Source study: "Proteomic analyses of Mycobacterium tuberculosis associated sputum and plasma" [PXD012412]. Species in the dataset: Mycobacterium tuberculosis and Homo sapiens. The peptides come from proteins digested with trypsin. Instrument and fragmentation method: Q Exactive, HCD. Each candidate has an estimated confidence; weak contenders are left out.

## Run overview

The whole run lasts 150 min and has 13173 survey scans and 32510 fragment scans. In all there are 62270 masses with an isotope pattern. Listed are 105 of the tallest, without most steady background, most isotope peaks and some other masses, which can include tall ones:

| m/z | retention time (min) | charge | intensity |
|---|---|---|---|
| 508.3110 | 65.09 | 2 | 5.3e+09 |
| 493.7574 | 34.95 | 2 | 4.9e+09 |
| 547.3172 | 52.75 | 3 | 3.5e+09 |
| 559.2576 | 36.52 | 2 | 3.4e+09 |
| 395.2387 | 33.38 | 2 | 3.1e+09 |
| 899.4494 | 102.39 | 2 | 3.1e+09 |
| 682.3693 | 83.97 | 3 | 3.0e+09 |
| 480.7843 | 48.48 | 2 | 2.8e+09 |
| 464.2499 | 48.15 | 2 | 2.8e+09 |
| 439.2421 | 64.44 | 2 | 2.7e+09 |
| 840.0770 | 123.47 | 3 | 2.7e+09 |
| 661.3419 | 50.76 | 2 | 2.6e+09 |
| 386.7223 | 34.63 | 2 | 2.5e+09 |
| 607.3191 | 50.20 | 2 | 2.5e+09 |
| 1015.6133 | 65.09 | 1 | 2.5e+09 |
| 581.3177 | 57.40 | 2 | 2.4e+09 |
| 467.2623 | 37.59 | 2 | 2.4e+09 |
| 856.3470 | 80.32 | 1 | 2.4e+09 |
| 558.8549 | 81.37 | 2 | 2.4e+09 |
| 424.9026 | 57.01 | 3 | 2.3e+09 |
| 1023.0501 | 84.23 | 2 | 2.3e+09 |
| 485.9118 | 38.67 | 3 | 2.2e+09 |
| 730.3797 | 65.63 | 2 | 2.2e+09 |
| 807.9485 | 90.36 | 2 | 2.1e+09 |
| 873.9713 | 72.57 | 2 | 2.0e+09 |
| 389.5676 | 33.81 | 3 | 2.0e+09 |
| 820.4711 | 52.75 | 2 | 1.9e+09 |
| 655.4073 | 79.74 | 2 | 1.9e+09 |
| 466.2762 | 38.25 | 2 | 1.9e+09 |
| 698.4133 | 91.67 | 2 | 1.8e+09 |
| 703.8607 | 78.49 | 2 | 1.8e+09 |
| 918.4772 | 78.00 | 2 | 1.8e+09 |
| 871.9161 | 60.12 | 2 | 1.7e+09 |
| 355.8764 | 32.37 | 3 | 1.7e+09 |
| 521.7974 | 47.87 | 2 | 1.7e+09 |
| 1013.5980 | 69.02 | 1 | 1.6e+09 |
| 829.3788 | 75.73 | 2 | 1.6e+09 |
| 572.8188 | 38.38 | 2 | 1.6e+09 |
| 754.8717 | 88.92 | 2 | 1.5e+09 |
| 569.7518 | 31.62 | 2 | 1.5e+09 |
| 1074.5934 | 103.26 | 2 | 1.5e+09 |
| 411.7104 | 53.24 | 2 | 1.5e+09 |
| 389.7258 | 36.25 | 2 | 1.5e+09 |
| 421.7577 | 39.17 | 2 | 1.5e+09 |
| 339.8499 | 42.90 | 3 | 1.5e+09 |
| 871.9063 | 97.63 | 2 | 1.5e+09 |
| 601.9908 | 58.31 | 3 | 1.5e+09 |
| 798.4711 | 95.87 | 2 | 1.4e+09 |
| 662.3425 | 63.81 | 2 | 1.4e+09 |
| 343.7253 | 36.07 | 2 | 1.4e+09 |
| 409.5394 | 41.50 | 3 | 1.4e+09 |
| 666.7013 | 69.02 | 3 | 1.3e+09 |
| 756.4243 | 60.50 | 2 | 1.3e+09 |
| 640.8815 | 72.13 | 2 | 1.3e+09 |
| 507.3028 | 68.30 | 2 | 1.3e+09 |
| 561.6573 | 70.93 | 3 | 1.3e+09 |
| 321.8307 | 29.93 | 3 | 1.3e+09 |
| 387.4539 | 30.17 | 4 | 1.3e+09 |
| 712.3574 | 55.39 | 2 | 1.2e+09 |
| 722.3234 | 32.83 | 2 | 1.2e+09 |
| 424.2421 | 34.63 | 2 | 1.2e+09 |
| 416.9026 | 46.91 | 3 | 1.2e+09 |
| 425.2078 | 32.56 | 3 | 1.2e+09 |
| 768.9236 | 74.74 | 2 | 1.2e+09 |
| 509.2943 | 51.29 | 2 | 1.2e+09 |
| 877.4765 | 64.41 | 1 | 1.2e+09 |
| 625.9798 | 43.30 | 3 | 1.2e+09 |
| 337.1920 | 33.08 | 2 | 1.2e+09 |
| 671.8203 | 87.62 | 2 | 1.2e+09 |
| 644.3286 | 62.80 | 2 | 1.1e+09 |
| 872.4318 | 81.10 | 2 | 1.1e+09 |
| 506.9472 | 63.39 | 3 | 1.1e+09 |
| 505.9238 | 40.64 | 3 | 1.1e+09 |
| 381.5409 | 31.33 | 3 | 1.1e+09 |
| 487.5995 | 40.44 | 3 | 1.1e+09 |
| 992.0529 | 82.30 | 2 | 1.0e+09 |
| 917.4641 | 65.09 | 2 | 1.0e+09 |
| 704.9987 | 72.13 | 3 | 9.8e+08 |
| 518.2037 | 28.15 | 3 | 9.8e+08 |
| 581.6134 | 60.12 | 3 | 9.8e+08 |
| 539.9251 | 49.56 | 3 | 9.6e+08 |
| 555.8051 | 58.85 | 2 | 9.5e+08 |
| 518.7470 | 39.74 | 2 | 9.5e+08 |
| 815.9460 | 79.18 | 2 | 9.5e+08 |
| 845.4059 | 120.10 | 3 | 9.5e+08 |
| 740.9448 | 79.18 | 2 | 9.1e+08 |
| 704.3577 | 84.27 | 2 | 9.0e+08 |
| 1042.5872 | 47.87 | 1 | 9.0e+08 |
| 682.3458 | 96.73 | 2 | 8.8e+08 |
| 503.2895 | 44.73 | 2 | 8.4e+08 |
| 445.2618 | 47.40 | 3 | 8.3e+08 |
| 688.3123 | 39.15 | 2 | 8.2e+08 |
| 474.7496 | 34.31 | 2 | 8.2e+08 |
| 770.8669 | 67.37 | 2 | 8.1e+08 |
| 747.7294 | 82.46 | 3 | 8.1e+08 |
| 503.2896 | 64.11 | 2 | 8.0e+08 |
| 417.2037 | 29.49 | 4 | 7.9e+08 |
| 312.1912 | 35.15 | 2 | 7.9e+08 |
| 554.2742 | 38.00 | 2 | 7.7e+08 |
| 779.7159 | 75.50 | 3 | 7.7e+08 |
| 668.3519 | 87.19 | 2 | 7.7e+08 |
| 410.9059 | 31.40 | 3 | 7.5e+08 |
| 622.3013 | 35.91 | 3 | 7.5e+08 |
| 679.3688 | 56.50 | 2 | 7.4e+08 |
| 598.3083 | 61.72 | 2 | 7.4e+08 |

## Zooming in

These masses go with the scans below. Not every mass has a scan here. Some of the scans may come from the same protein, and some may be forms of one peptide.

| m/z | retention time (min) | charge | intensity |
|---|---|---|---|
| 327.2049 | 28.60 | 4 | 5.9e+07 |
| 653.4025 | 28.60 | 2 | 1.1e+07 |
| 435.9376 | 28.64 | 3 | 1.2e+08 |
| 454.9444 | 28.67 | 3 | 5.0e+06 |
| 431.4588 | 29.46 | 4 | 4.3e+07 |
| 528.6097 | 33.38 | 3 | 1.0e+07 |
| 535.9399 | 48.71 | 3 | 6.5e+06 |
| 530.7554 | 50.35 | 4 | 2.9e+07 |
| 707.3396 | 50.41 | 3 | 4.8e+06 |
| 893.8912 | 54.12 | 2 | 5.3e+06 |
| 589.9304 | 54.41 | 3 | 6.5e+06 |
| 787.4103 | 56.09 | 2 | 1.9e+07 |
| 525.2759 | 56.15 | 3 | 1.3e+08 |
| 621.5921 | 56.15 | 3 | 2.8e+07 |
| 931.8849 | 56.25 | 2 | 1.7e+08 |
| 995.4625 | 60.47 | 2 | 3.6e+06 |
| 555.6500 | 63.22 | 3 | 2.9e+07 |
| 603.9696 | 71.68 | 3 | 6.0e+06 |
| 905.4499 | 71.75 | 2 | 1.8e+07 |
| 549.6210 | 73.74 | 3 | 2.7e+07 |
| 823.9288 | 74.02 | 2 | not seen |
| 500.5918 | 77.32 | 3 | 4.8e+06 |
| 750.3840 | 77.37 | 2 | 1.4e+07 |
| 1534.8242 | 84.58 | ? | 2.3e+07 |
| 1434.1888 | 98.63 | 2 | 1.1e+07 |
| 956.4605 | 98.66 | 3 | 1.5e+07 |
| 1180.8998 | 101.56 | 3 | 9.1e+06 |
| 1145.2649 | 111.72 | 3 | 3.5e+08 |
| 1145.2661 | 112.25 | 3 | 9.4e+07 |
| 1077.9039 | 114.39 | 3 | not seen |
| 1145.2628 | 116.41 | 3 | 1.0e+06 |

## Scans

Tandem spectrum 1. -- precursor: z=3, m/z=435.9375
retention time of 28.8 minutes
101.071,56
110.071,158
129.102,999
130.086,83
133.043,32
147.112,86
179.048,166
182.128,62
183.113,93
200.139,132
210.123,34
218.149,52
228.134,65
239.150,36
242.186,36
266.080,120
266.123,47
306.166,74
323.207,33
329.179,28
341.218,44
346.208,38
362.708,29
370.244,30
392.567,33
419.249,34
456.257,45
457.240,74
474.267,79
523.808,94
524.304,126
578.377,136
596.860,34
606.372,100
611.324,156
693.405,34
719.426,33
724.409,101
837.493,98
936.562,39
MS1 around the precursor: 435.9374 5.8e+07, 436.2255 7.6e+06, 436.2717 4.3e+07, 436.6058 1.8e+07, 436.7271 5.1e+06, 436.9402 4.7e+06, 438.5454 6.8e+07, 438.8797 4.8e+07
Candidates, best first: {"LKQVLLHQQAK": "99%"}
Source protein: Lactotransferrin (LTF, P02788)
Marked peaks: 129.10 y1-H2O | 110.07 immonium H | 611.32 y5 | 200.14 y2-H2O | 524.30 y9-NH3 2+ | 724.41 y6 | 837.49 y7 | 147.11 y1 | 130.09 y1-NH3 | 474.27 y4 | 306.17 y5 2+ | 457.24 y4-NH3 | 101.07 immonium Q | 218.15 y2 | 456.26 y4-H2O | 341.22 internal QVL | 936.56 y8 | 346.21 y3 | 242.19 b2 | 596.86 y10 2+ | 419.25 y7 2+ | 370.24 b3 | 362.71 y6 2+ | 329.18 y3-NH3

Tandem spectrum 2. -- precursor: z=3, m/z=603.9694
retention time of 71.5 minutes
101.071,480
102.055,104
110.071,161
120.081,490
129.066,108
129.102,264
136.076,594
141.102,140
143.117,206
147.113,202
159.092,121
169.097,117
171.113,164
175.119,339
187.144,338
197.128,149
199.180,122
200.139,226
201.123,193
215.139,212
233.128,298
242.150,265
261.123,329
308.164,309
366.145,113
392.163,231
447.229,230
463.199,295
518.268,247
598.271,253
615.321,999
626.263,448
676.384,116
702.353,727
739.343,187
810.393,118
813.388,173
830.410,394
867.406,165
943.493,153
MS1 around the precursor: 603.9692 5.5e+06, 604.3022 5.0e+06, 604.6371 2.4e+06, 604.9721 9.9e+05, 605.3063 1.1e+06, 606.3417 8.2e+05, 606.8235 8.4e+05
Candidates, best first: {"PYMAYLQIQSPAGQSR": "99%"}
Source protein: Cathepsin G (CTSG, P08311)
Marked peaks: 615.32 y6 | 702.35 y7 | 136.08 immonium Y | 101.07 immonium Q | 626.26 b5 | 830.41 y8 | 175.12 y1 | 261.12 b2 | 308.16 y6 2+ | 233.13 a2 | 463.20 b4 | 242.15 internal LQ | 598.27 a5 | 518.27 y5 | 392.16 b3 | 447.23 y4 | 739.34 b6 | 813.39 y8-NH3 | 867.41 b7 | 943.49 y9 | 141.10 internal PA-CO | 169.10 internal PA | 366.15 internal YMA | 129.07 internal AG

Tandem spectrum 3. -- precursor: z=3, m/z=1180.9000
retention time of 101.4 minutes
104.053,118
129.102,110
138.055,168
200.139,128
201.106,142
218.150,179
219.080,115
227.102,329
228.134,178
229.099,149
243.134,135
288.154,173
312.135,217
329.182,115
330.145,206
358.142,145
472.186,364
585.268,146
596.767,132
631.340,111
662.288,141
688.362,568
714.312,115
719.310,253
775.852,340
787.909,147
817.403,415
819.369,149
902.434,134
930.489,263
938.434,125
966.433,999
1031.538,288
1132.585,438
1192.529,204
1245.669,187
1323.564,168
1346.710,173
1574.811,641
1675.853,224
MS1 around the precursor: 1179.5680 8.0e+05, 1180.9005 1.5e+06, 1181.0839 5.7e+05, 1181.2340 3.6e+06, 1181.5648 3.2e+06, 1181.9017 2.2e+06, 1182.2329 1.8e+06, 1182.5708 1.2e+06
Candidates, best first: {"AM(ox)TVDREFPEMNLESVTPMTLTTLEGGNLEAK": "99%"}
Source protein: Lipocalin-1 (LCN1, P31025)
Marked peaks: 966.43 b8 | 1574.81 y15 | 688.36 y7 | 1132.59 y11 | 817.40 y8 | 472.19 internal PEMN | 775.85 b13 2+ | 227.10 internal PE | 1031.54 y10 | 930.49 y9 | 719.31 b12 2+ | 1675.85 y16 | 312.14 internal TPM-H2O | 330.15 internal TPM | 1192.53 b10 | 1245.67 y12 | 218.15 y2 | 228.13 internal NL | 1346.71 y13 | 288.15 internal SVT | 1323.56 b11 | 229.10 internal PM | 819.37 b7 | 787.91 y15 2+ | 585.27 internal PEMNL | 358.14 internal PEM | 201.11 internal PM-CO | 662.29 b11 2+ | 243.13 internal LE | 902.43 b8-CH4SO | 596.77 b10 2+ | 200.14 y2-H2O | 938.43 a8 | 104.05 immonium M | 329.18 y3-H2O | 714.31 internal PEMNLE | 219.08 b2 | 631.34 y6 | 129.10 y1-H2O

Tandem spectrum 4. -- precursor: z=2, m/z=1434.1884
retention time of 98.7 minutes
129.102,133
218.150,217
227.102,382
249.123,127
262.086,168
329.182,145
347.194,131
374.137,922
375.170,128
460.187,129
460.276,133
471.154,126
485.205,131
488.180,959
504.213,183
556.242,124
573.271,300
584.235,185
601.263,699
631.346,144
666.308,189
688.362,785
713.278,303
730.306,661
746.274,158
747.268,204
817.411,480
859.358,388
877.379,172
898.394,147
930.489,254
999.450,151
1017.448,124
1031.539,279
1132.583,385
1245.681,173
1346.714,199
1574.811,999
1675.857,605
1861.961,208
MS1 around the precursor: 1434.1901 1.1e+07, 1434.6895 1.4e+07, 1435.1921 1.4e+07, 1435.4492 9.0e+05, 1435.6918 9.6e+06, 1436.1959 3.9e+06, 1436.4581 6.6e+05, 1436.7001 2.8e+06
Relative to scan 3, the neutral mass is about 673.32 Da lighter. The peaks in common include scan 3's y8, y9, y10, y11, y12, y13, y15 and y16.
Candidates, best first: {"EFPEM(ox)NLESVTPMTLTTLEGGNLEAK": "99%"}
Source protein: Lipocalin-1 (LCN1, P31025)
Marked peaks: 1574.81 y15 | 488.18 internal PEM(ox)N | 374.14 internal PEM(ox) | 688.36 y7 | 601.26 internal PEM(ox)NL | 730.31 internal PEM(ox)NLE | 1675.86 y16 | 817.41 y8 | 859.36 b7-H2O | 1132.58 y11 | 227.10 internal PE | 1031.54 y10 | 930.49 y9 | 218.15 y2 | 1861.96 y18 | 747.27 b6-NH3 | 1346.71 y13 | 504.21 internal EM(ox)NL | 1245.68 y12 | 877.38 b7 | 262.09 internal M(ox)N | 746.27 b6-H2O | 329.18 y3-H2O | 631.35 y6 | 129.10 y1-H2O | 460.28 y4 | 347.19 y3 | 485.21 b4-H2O | 375.17 internal M(ox)NL | 249.12 a2

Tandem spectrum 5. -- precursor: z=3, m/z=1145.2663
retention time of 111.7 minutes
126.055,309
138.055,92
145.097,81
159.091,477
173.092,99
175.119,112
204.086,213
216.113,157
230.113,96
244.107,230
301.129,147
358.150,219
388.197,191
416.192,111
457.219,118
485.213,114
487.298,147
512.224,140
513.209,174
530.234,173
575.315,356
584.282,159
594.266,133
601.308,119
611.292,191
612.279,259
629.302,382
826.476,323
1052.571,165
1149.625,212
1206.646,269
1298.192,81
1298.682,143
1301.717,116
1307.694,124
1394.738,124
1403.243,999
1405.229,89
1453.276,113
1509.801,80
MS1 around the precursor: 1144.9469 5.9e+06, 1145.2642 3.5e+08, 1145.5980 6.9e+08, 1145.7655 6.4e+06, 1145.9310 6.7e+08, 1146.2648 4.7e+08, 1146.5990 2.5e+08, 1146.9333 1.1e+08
Candidates, best first: {"TAGWNVPIGTLRPFLN(hexnac)WTGPPEPIEAAVAR": "30%", "TAGWNVPIGT(hexnac)LRPFLNWTGPPEPIEAAVAR": "5%"}
The fragments leave the site open.
Source protein: Lactotransferrin (LTF, P02788), if the peptide is right
Marked peaks, taking the likeliest candidate: 1403.24 y24 2+ | 159.09 immonium W | 629.30 b6 | 575.32 y11 2+ | 826.48 y8 | 1206.65 y12 | 612.28 b6-NH3 | 244.11 internal GW | 358.15 internal GWN | 1149.63 y11 | 611.29 b6-H2O | 388.20 a4 | 513.21 b5-NH3 | 530.23 b5 | 1052.57 y10 | 216.11 internal GW-CO | 301.13 internal WN | 487.30 y5 | 512.22 b5-H2O | 1307.69 y13 | 1394.74 y24-NH3 2+ | 601.31 a6 | 457.22 internal GWNV | 175.12 y1 | 416.19 b4 | 173.09 b2 | 230.11 b3 | 145.10 a2

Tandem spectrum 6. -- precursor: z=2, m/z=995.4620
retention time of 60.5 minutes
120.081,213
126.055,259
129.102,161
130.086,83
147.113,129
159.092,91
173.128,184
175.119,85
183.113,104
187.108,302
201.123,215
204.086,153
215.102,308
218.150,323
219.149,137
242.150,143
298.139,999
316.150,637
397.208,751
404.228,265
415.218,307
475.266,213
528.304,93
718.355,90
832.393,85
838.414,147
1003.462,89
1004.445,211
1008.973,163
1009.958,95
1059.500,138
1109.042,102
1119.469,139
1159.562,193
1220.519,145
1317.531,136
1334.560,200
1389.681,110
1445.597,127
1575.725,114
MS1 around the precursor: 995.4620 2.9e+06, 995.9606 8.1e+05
Candidates, best first: {"DVTVLQNTDGN(deam)NNEAWAK": "95%"}
Source protein: Lactotransferrin (LTF, P02788)
Marked peaks: 298.14 b3-H2O | 397.21 b4-H2O | 316.15 b3 | 218.15 y2 | 215.10 b2 | 415.22 b4 | 187.11 a2 | 404.23 y3 | 201.12 y2-NH3 | 475.27 y4 | 1004.45 y9 | 1334.56 y12 | 129.10 y1-H2O | 1220.52 y11 | 242.15 internal LQ | 1119.47 y10 | 1317.53 y12-NH3 | 147.11 y1 | 1445.60 y13-NH3 | 528.30 b5 | 159.09 immonium W | 718.36 y6 | 832.39 y7 | 130.09 y1-NH3

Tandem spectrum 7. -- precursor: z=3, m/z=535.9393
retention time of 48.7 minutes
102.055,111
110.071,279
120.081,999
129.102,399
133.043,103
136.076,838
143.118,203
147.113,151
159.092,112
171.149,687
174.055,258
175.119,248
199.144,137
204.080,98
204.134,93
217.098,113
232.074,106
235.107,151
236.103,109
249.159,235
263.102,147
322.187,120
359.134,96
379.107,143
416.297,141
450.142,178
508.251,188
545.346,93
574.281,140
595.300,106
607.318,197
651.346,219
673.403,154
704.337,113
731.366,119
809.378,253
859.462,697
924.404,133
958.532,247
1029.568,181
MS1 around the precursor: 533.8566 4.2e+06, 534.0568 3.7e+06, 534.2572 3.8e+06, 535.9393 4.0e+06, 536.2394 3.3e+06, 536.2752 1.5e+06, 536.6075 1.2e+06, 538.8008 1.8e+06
Candidates, best first: {"VVW(diox)C(cam)AVGEQELRK": "90%"}
Source protein: Lactotransferrin (LTF, P02788)
Marked peaks: 859.46 y7 | 171.15 a2 | 129.10 y1-H2O | 958.53 y8 | 1029.57 y9 | 450.14 internal W(diox)C(cam)A | 673.40 y5 | 147.11 y1 | 416.30 y3 | 199.14 b2 | 704.34 y11 2+ | 159.09 immonium W | 102.06 immonium E | 595.30 y10 2+ | 133.04 immonium C(cam)

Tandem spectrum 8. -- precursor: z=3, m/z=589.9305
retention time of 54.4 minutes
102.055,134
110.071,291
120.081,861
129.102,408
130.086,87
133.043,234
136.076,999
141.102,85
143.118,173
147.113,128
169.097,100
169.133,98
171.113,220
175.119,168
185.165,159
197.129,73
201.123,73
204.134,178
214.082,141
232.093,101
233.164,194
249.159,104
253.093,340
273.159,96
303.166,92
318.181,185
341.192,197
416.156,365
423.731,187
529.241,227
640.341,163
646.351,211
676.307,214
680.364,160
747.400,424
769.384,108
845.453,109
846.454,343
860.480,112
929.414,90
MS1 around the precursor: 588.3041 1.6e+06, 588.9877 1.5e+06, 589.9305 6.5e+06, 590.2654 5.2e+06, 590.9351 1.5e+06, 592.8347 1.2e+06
Candidates, best first: {"DHYIFYC(cam)EGELHGK": "99%"}
Source protein: Lipocalin-1 (LCN1, P31025)
Marked peaks: 136.08 immonium Y | 120.08 immonium F | 129.10 y1-H2O | 416.16 b3 | 253.09 b2 | 110.07 immonium H | 133.04 immonium C(cam) | 529.24 b4 | 676.31 b5 | 341.19 y3 | 204.13 y2 | 640.34 y6 | 102.06 immonium E | 147.11 y1 | 769.38 y7 | 929.41 y8 | 130.09 y1-NH3

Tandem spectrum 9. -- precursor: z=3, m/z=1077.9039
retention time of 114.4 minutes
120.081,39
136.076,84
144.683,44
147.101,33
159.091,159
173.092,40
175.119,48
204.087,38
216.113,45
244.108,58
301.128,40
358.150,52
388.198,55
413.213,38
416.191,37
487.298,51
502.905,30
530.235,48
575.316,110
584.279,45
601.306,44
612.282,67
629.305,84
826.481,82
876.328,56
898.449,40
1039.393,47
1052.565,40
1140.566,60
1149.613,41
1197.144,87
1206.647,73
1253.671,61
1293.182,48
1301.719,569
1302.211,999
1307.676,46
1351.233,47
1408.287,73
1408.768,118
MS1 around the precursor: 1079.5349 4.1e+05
Candidates, best first: {"TAGWNVPIGTLRPFLN(deam)WTGPPEPIEAAVAR": "75%"}
Source protein: Lactotransferrin (LTF, P02788), if the peptide is right
Marked peaks: 1302.21 y24 2+ | 159.09 immonium W | 1408.77 y26 2+ | 575.32 y11 2+ | 1197.14 y22 2+ | 629.31 b6 | 826.48 y8 | 1206.65 y12 | 612.28 b6-NH3 | 1253.67 y23 2+ | 244.11 internal GW | 388.20 a4 | 358.15 internal GWN | 487.30 y5 | 175.12 y1 | 530.24 b5 | 1293.18 y24-H2O 2+ | 1307.68 y13 | 216.11 internal GW-CO | 601.31 a6 | 1149.61 y11 | 173.09 b2 | 1052.57 y10 | 301.13 internal WN | 120.08 immonium F | 416.19 b4

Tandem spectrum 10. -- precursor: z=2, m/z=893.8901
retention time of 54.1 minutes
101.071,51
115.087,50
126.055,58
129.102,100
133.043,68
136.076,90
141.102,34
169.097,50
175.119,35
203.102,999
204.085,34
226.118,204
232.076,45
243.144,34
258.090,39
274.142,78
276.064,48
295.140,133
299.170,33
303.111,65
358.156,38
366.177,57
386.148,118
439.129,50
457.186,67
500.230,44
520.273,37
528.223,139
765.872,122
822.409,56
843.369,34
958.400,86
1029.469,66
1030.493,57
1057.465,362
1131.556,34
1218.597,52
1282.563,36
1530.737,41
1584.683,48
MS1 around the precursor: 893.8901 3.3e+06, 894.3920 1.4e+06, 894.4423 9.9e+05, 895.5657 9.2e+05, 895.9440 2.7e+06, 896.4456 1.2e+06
Candidates, best first: {"KLYDYC(cam)DVPQC(cam)AAPS": "99%"}
Source protein: Plasminogen (PLG, P00747)
Marked peaks: 203.10 y2 | 1057.47 b8 | 226.12 internal PQ | 528.22 internal PQC(cam)AA | 386.15 internal PQC(cam) | 136.08 immonium Y | 958.40 b7 | 274.14 y3 | 133.04 immonium C(cam) | 457.19 internal PQC(cam)A | 1029.47 a8 | 303.11 internal C(cam)AA | 101.07 immonium Q | 169.10 internal AP | 439.13 internal DYC(cam) | 1584.68 b13 | 276.06 internal C(cam)D | 232.08 internal C(cam)A | 520.27 b4 | 1282.56 b10 | 843.37 b6 | 141.10 internal AP-CO

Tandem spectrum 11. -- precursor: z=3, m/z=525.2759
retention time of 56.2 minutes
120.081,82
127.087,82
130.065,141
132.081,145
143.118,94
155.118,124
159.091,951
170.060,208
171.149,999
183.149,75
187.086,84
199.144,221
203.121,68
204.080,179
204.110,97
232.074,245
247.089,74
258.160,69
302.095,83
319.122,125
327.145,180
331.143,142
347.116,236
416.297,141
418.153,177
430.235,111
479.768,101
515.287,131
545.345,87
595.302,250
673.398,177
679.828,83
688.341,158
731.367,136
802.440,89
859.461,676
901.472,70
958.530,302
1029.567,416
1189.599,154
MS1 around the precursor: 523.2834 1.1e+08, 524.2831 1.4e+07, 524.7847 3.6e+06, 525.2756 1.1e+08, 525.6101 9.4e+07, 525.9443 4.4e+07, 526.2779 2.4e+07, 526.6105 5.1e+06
Relative to scan 7, this peptide measures about 31.99 Da lighter. Shared peaks include scan 7's b2, y3, y5, y7, y8, y9 and y10 2+. Moved by the same mass, divided by the ion's charge: that scan's y11 2+ to 688.34.
Candidates, best first: {"VVWC(cam)AVGEQELRK": "99%"}
Source protein: Lactotransferrin (LTF, P02788)
Marked peaks: 171.15 a2 | 159.09 immonium W | 859.46 y7 | 1029.57 y9 | 958.53 y8 | 595.30 y10 2+ | 232.07 internal C(cam)A | 347.12 internal WC(cam) | 199.14 b2 | 204.08 internal C(cam)A-CO | 418.15 internal WC(cam)A | 673.40 y5 | 688.34 y11 2+ | 1189.60 y10 | 331.14 internal C(cam)AV | 416.30 y3 | 515.29 y9 2+ | 319.12 internal WC(cam)-CO | 430.24 y7 2+ | 479.77 y8 2+ | 802.44 y6 | 545.35 y4 | 679.83 y11-NH3 2+

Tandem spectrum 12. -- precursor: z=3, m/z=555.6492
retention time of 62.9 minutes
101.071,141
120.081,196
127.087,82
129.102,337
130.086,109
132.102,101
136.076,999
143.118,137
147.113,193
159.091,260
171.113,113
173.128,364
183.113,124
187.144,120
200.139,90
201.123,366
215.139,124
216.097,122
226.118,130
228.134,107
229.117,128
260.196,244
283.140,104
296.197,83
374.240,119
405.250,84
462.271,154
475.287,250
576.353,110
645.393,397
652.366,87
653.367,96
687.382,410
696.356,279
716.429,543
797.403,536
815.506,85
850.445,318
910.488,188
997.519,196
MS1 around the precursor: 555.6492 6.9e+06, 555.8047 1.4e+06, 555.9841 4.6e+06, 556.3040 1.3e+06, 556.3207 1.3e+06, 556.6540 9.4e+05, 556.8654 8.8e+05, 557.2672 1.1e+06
Candidates, best first: {"KYLGPQYVAGITNLK": "99%"}
Source protein: Lactotransferrin (LTF, P02788)
Marked peaks: 136.08 immonium Y | 716.43 y7 | 687.38 b6 | 645.39 y6 | 129.10 y1-H2O | 850.45 b7 | 475.29 y4 | 260.20 y2 | 147.11 y1 | 462.27 b4 | 101.07 immonium Q | 143.12 internal LG-CO | 226.12 internal PQ | 215.14 internal IT | 216.10 internal TN | 187.14 internal IT-CO | 374.24 y3 | 171.11 internal LG | 130.09 y1-NH3 | 228.13 internal NL | 283.14 internal GPQ | 200.14 internal NL-CO | 405.25 b3

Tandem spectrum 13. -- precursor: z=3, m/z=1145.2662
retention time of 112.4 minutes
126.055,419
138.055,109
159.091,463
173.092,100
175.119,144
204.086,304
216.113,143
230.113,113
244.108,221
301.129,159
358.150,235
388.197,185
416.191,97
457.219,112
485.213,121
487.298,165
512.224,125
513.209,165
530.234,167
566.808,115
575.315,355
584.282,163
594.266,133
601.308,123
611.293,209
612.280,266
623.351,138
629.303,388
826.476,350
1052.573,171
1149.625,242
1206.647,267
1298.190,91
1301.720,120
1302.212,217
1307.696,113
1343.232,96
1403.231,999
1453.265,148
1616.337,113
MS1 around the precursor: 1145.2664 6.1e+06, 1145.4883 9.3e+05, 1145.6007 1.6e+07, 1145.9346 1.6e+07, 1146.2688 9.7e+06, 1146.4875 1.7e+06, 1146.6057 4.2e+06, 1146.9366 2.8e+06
Candidates, best first: no confident match

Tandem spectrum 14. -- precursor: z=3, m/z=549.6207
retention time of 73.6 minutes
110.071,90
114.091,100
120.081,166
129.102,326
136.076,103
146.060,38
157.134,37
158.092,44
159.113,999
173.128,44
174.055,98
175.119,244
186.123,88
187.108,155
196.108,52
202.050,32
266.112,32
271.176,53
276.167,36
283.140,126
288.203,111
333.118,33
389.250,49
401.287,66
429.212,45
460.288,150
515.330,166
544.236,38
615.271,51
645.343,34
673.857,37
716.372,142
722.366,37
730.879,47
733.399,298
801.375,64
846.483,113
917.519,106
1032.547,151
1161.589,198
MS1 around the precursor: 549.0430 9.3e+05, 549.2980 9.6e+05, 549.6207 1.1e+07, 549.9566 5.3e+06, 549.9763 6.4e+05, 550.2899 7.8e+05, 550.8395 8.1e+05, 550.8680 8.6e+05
Candidates, best first: {"SVNGKEDAIW(diox)NLLR": "90%"}
Source protein: Lactotransferrin (LTF, P02788)
Marked peaks: 159.11 a2 | 733.40 y5 | 175.12 y1 | 1161.59 y9 | 515.33 y4 | 187.11 b2 | 1032.55 y8 | 716.37 y5-NH3 | 283.14 b3-H2O | 846.48 y6 | 288.20 y2 | 917.52 y7 | 186.12 internal GK | 401.29 y3 | 801.38 b8 | 271.18 y2-NH3 | 615.27 b11-NH3 2+ | 730.88 y12 2+ | 429.21 internal NGKE | 158.09 y1-NH3 | 673.86 y11 2+ | 722.37 y12-NH3 2+ | 645.34 y10 2+ | 333.12 internal W(diox)N

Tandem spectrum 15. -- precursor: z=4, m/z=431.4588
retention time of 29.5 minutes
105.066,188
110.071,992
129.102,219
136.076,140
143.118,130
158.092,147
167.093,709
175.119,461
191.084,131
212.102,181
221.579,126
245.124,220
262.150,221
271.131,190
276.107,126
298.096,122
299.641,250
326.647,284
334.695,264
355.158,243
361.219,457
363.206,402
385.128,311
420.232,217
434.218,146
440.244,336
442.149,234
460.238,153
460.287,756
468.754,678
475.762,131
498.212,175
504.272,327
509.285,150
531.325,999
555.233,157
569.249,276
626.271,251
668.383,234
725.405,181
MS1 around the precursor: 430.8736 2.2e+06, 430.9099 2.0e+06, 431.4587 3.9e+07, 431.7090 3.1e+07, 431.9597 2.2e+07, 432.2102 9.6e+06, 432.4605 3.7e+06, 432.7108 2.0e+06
Candidates, best first: {"SC(cam)HLAM(ox)APNH(cam)AVVSR": "40%", "SC(cam)H(cam)LAM(ox)APNHAVVSR": "15%", "(cam)-SC(cam)HLAM(ox)APNHAVVSR": "15%"}
The fragments leave the site open.
Source protein: Lactotransferrin (LTF, P02788), if the peptide is right
Marked peaks, taking the likeliest candidate: 531.33 y5 | 110.07 immonium H | 460.29 y4 | 468.75 y8 2+ | 175.12 y1 | 361.22 y3 | 363.21 y6 2+ | 504.27 y9 2+ | 385.13 b3 | 569.25 b5 | 262.15 y2 | 245.12 y2-NH3 | 420.23 y7 2+ | 212.10 internal PN | 725.41 y6 | 498.21 b4 | 460.24 y8-NH3 2+ | 158.09 y1-NH3 | 298.10 internal C(cam)H

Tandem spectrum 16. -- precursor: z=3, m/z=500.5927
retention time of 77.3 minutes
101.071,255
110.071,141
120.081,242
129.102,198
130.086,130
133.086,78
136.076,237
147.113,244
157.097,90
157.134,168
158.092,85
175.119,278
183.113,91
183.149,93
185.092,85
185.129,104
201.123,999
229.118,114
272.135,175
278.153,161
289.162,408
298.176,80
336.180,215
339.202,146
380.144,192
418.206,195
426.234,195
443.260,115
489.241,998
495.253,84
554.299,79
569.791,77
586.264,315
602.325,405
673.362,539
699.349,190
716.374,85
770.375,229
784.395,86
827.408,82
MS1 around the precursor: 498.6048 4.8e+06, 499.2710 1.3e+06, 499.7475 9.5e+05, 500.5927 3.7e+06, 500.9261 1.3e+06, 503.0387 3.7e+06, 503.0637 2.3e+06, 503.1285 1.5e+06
Candidates, best first: {"SPIQC(cam)IQAIAENR": "99%"}
Source protein: Lactotransferrin (LTF, P02788)
Marked peaks: 489.24 y4 | 673.36 y6 | 289.16 y2 | 602.33 y5 | 586.26 b5 | 175.12 y1 | 101.07 immonium Q | 426.23 b4 | 418.21 y3 | 699.35 b6 | 272.14 y2-NH3 | 157.13 internal AI-CO | 339.20 internal PIQ | 185.13 internal AI | 157.10 a2 | 784.40 y7-NH3 | 158.09 y1-NH3 | 185.09 b2 | 827.41 b7 | 298.18 b3

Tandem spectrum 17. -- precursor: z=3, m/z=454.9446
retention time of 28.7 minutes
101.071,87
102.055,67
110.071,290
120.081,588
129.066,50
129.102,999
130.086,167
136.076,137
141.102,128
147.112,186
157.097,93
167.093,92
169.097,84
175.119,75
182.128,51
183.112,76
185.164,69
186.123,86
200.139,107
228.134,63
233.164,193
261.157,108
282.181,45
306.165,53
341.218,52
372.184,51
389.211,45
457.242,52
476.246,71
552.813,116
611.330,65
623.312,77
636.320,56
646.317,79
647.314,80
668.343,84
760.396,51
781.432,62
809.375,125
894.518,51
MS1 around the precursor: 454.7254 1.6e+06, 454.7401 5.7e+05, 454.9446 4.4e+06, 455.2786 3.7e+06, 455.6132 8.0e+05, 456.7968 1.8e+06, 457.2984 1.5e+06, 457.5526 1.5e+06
Candidates, best first: {"LKQVLLH(cam)QQAK": "30%"}
Source protein: Lactotransferrin (LTF, P02788), if the peptide is right
Marked peaks: 129.10 y1-H2O | 110.07 immonium H | 147.11 y1 | 130.09 y1-NH3 | 552.81 y9-NH3 2+ | 200.14 y2-H2O | 101.07 immonium Q | 668.34 y5 | 781.43 y6 | 341.22 internal QVL | 457.24 y4-NH3 | 894.52 y7

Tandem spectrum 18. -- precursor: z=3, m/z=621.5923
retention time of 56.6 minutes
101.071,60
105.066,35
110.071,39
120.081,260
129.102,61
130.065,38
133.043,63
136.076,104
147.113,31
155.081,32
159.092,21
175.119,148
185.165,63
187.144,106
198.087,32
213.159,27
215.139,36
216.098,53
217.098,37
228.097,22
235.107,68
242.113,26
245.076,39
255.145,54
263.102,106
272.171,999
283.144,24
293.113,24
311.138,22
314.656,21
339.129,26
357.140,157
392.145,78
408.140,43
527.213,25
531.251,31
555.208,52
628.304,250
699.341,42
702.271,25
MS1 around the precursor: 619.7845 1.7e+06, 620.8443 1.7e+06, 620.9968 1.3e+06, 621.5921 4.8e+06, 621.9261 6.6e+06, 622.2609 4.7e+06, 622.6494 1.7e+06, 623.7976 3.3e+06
Candidates, best first: {"FDEYFSQSC(cam)APGSDPR": "99%"}
Source protein: Lactotransferrin (LTF, P02788)
Marked peaks: 272.17 y2 | 120.08 immonium F | 628.30 y6 | 357.14 internal PGSD | 175.12 y1 | 263.10 b2 | 136.08 immonium Y | 392.15 b3 | 235.11 a2 | 133.04 immonium C(cam) | 101.07 immonium Q | 255.15 y2-NH3 | 216.10 internal SQ | 555.21 b4 | 408.14 internal DEY | 699.34 y7 | 245.08 internal DE | 198.09 internal SQ-H2O | 155.08 internal PG | 531.25 y5 | 242.11 internal PGS | 702.27 b5 | 527.21 a4 | 293.11 internal EY | 283.14 internal YF-CO | 311.14 internal YF | 314.66 y6 2+

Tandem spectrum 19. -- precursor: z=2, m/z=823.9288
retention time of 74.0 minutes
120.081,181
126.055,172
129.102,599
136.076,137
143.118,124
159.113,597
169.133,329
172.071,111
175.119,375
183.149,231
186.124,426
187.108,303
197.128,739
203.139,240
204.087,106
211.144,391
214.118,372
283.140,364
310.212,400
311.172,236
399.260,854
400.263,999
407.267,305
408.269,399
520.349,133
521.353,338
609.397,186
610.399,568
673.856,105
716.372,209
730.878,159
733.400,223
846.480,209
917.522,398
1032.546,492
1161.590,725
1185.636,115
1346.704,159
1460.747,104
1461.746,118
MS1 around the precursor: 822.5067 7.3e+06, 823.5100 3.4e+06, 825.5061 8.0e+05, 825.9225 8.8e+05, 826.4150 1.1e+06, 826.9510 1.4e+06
Same neutral mass as scan 14, in a different charge state and at about the same time. Recurring here: that scan's y1, y5, y6, y7, y8, y9, y11 2+ and y12 2+.
Candidates, best first: {"SVNGKEDAIW(diox)NLLR": "85%"}
Source protein: Lactotransferrin (LTF, P02788)
Marked peaks: 1161.59 y9 | 159.11 a2 | 1032.55 y8 | 917.52 y7 | 175.12 y1 | 283.14 b3-H2O | 187.11 b2 | 733.40 y5 | 716.37 y5-NH3 | 846.48 y6 | 1346.70 y11 | 730.88 y12 2+ | 1461.75 y12 isotope | 673.86 y11 2+ | 1460.75 y12

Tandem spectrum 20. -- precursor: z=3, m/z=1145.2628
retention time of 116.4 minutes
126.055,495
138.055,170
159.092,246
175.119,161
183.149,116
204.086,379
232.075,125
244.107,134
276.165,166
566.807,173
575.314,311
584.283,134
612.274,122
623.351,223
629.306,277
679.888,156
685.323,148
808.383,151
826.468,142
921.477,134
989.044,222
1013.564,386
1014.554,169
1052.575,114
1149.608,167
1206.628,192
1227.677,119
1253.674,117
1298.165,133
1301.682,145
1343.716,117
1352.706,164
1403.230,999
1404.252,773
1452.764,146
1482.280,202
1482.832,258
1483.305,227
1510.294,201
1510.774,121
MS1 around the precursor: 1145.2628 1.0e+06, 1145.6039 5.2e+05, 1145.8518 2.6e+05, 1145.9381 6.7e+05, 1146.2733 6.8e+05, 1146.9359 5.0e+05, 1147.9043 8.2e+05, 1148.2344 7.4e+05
Candidates, best first: {"TAGWNVPIGTLRPFLN(hexnac)WTGPPEPIEAAVAR": "20%", "TAGWNVPIGTLRPFLNWT(hexnac)GPPEPIEAAVAR": "15%"}
The fragments leave the site open.
Source protein: Lactotransferrin (LTF, P02788), if the peptide is right
Marked peaks, taking the likeliest candidate: 1403.23 y24 2+ | 575.31 y11 2+ | 629.31 b6 | 159.09 immonium W | 1206.63 y12 | 566.81 y11-NH3 2+ | 1149.61 y11 | 175.12 y1 | 1452.76 y25 2+ | 826.47 y8 | 1298.17 y22 2+ | 612.27 b6-NH3 | 1510.77 b14 | 1052.58 y10

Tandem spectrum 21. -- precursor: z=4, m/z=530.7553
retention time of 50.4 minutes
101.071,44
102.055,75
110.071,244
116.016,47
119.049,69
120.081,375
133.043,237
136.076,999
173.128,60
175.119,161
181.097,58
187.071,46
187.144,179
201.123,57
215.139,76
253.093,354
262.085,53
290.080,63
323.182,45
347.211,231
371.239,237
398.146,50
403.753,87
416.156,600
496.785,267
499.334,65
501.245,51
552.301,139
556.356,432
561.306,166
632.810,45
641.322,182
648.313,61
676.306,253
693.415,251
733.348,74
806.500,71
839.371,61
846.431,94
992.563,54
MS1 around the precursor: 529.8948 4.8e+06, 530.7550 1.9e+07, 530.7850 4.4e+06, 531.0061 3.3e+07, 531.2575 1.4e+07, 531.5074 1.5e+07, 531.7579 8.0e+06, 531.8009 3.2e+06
Compared with scan 8, this peptide measures about 352.22 Da heavier. The peaks in common include scan 8's b2, b3 and b5. Moved by the same mass: scan 8's y1 to 499.33 (y4 here), y2 to 556.36 (y5 here), y3 to 693.42 (y6 here), y6 to 992.56 (y9 here).
Candidates, best first: {"DHYIFYC(cam)EGELHGKPVR": "99%"}
Source protein: Lipocalin-1 (LCN1, P31025)
Marked peaks: 136.08 immonium Y | 416.16 b3 | 556.36 y5 | 120.08 immonium F | 253.09 b2 | 496.79 y9 2+ | 676.31 b5 | 693.42 y6 | 110.07 immonium H | 133.04 immonium C(cam) | 371.24 y3 | 347.21 y6 2+ | 641.32 y11 2+ | 561.31 y10 2+ | 175.12 y1 | 552.30 y10-H2O 2+ | 403.75 y7 2+ | 102.06 immonium E | 806.50 y7 | 499.33 y4 | 290.08 internal C(cam)E | 648.31 a5 | 839.37 b6 | 992.56 y9 | 262.09 internal C(cam)E-CO | 398.15 b3-H2O | 187.07 internal EG | 323.18 internal HGK | 632.81 y11-NH3 2+

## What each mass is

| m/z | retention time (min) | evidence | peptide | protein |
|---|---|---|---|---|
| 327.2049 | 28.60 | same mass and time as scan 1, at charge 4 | LKQVLLHQQAK | LTF |
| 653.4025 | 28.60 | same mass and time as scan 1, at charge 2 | LKQVLLHQQAK | LTF |
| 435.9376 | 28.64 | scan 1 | LKQVLLHQQAK | LTF |
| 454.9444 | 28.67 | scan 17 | LKQVLLH(cam)QQAK (only a guess) | LTF, if the peptide is right |
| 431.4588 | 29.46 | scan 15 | SC(cam)HLAM(ox)APNH(cam)AVVSR (only a guess) | LTF, if the peptide is right |
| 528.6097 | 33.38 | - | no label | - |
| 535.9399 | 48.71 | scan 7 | VVW(diox)C(cam)AVGEQELRK | LTF |
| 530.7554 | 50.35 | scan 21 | DHYIFYC(cam)EGELHGKPVR | LCN1 |
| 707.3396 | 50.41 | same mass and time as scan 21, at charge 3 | DHYIFYC(cam)EGELHGKPVR | LCN1 |
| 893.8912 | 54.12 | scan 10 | KLYDYC(cam)DVPQC(cam)AAPS | PLG |
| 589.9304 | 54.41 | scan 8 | DHYIFYC(cam)EGELHGK | LCN1 |
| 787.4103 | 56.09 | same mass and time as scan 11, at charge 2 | VVWC(cam)AVGEQELRK | LTF |
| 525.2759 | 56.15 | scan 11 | VVWC(cam)AVGEQELRK | LTF |
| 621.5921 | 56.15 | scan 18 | FDEYFSQSC(cam)APGSDPR | LTF |
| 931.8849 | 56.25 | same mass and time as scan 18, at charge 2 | FDEYFSQSC(cam)APGSDPR | LTF |
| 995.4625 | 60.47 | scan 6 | DVTVLQNTDGN(deam)NNEAWAK | LTF |
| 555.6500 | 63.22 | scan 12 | KYLGPQYVAGITNLK | LTF |
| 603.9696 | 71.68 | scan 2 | PYMAYLQIQSPAGQSR | CTSG |
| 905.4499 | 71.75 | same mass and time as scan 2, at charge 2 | PYMAYLQIQSPAGQSR | CTSG |
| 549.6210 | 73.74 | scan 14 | SVNGKEDAIW(diox)NLLR | LTF |
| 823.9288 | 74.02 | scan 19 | SVNGKEDAIW(diox)NLLR | LTF |
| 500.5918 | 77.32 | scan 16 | SPIQC(cam)IQAIAENR | LTF |
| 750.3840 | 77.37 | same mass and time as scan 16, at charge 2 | SPIQC(cam)IQAIAENR | LTF |
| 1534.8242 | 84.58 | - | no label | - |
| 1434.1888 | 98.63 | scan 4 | EFPEM(ox)NLESVTPMTLTTLEGGNLEAK | LCN1 |
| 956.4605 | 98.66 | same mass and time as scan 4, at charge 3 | EFPEM(ox)NLESVTPMTLTTLEGGNLEAK | LCN1 |
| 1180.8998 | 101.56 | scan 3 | AM(ox)TVDREFPEMNLESVTPMTLTTLEGGNLEAK | LCN1 |
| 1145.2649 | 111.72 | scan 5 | TAGWNVPIGTLRPFLN(hexnac)WTGPPEPIEAAVAR (only a guess) | LTF, if the peptide is right |
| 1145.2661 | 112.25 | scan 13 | no label | - |
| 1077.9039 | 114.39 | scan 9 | TAGWNVPIGTLRPFLN(deam)WTGPPEPIEAAVAR (uncertain) | LTF, if the peptide is right |
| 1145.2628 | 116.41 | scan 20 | TAGWNVPIGTLRPFLN(hexnac)WTGPPEPIEAAVAR (only a guess) | LTF, if the peptide is right |

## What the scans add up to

- Scans 1, 6, 7, 11, 12, 14, 16, 18 and 19: 7 peptides of Lactotransferrin (LTF, P02788). These scans cover residues 60-72, 278-291, 364-376, 504-519, 566-583, 628-638 and 680-694 of its 710 residues. Scans 5, 9, 15, 17 and 20 may belong here too.
- Scans 3, 4, 8 and 21: 4 peptides of Lipocalin-1 (LCN1, P31025). These scans cover residues 39-70 and 113-129 of its 176 residues.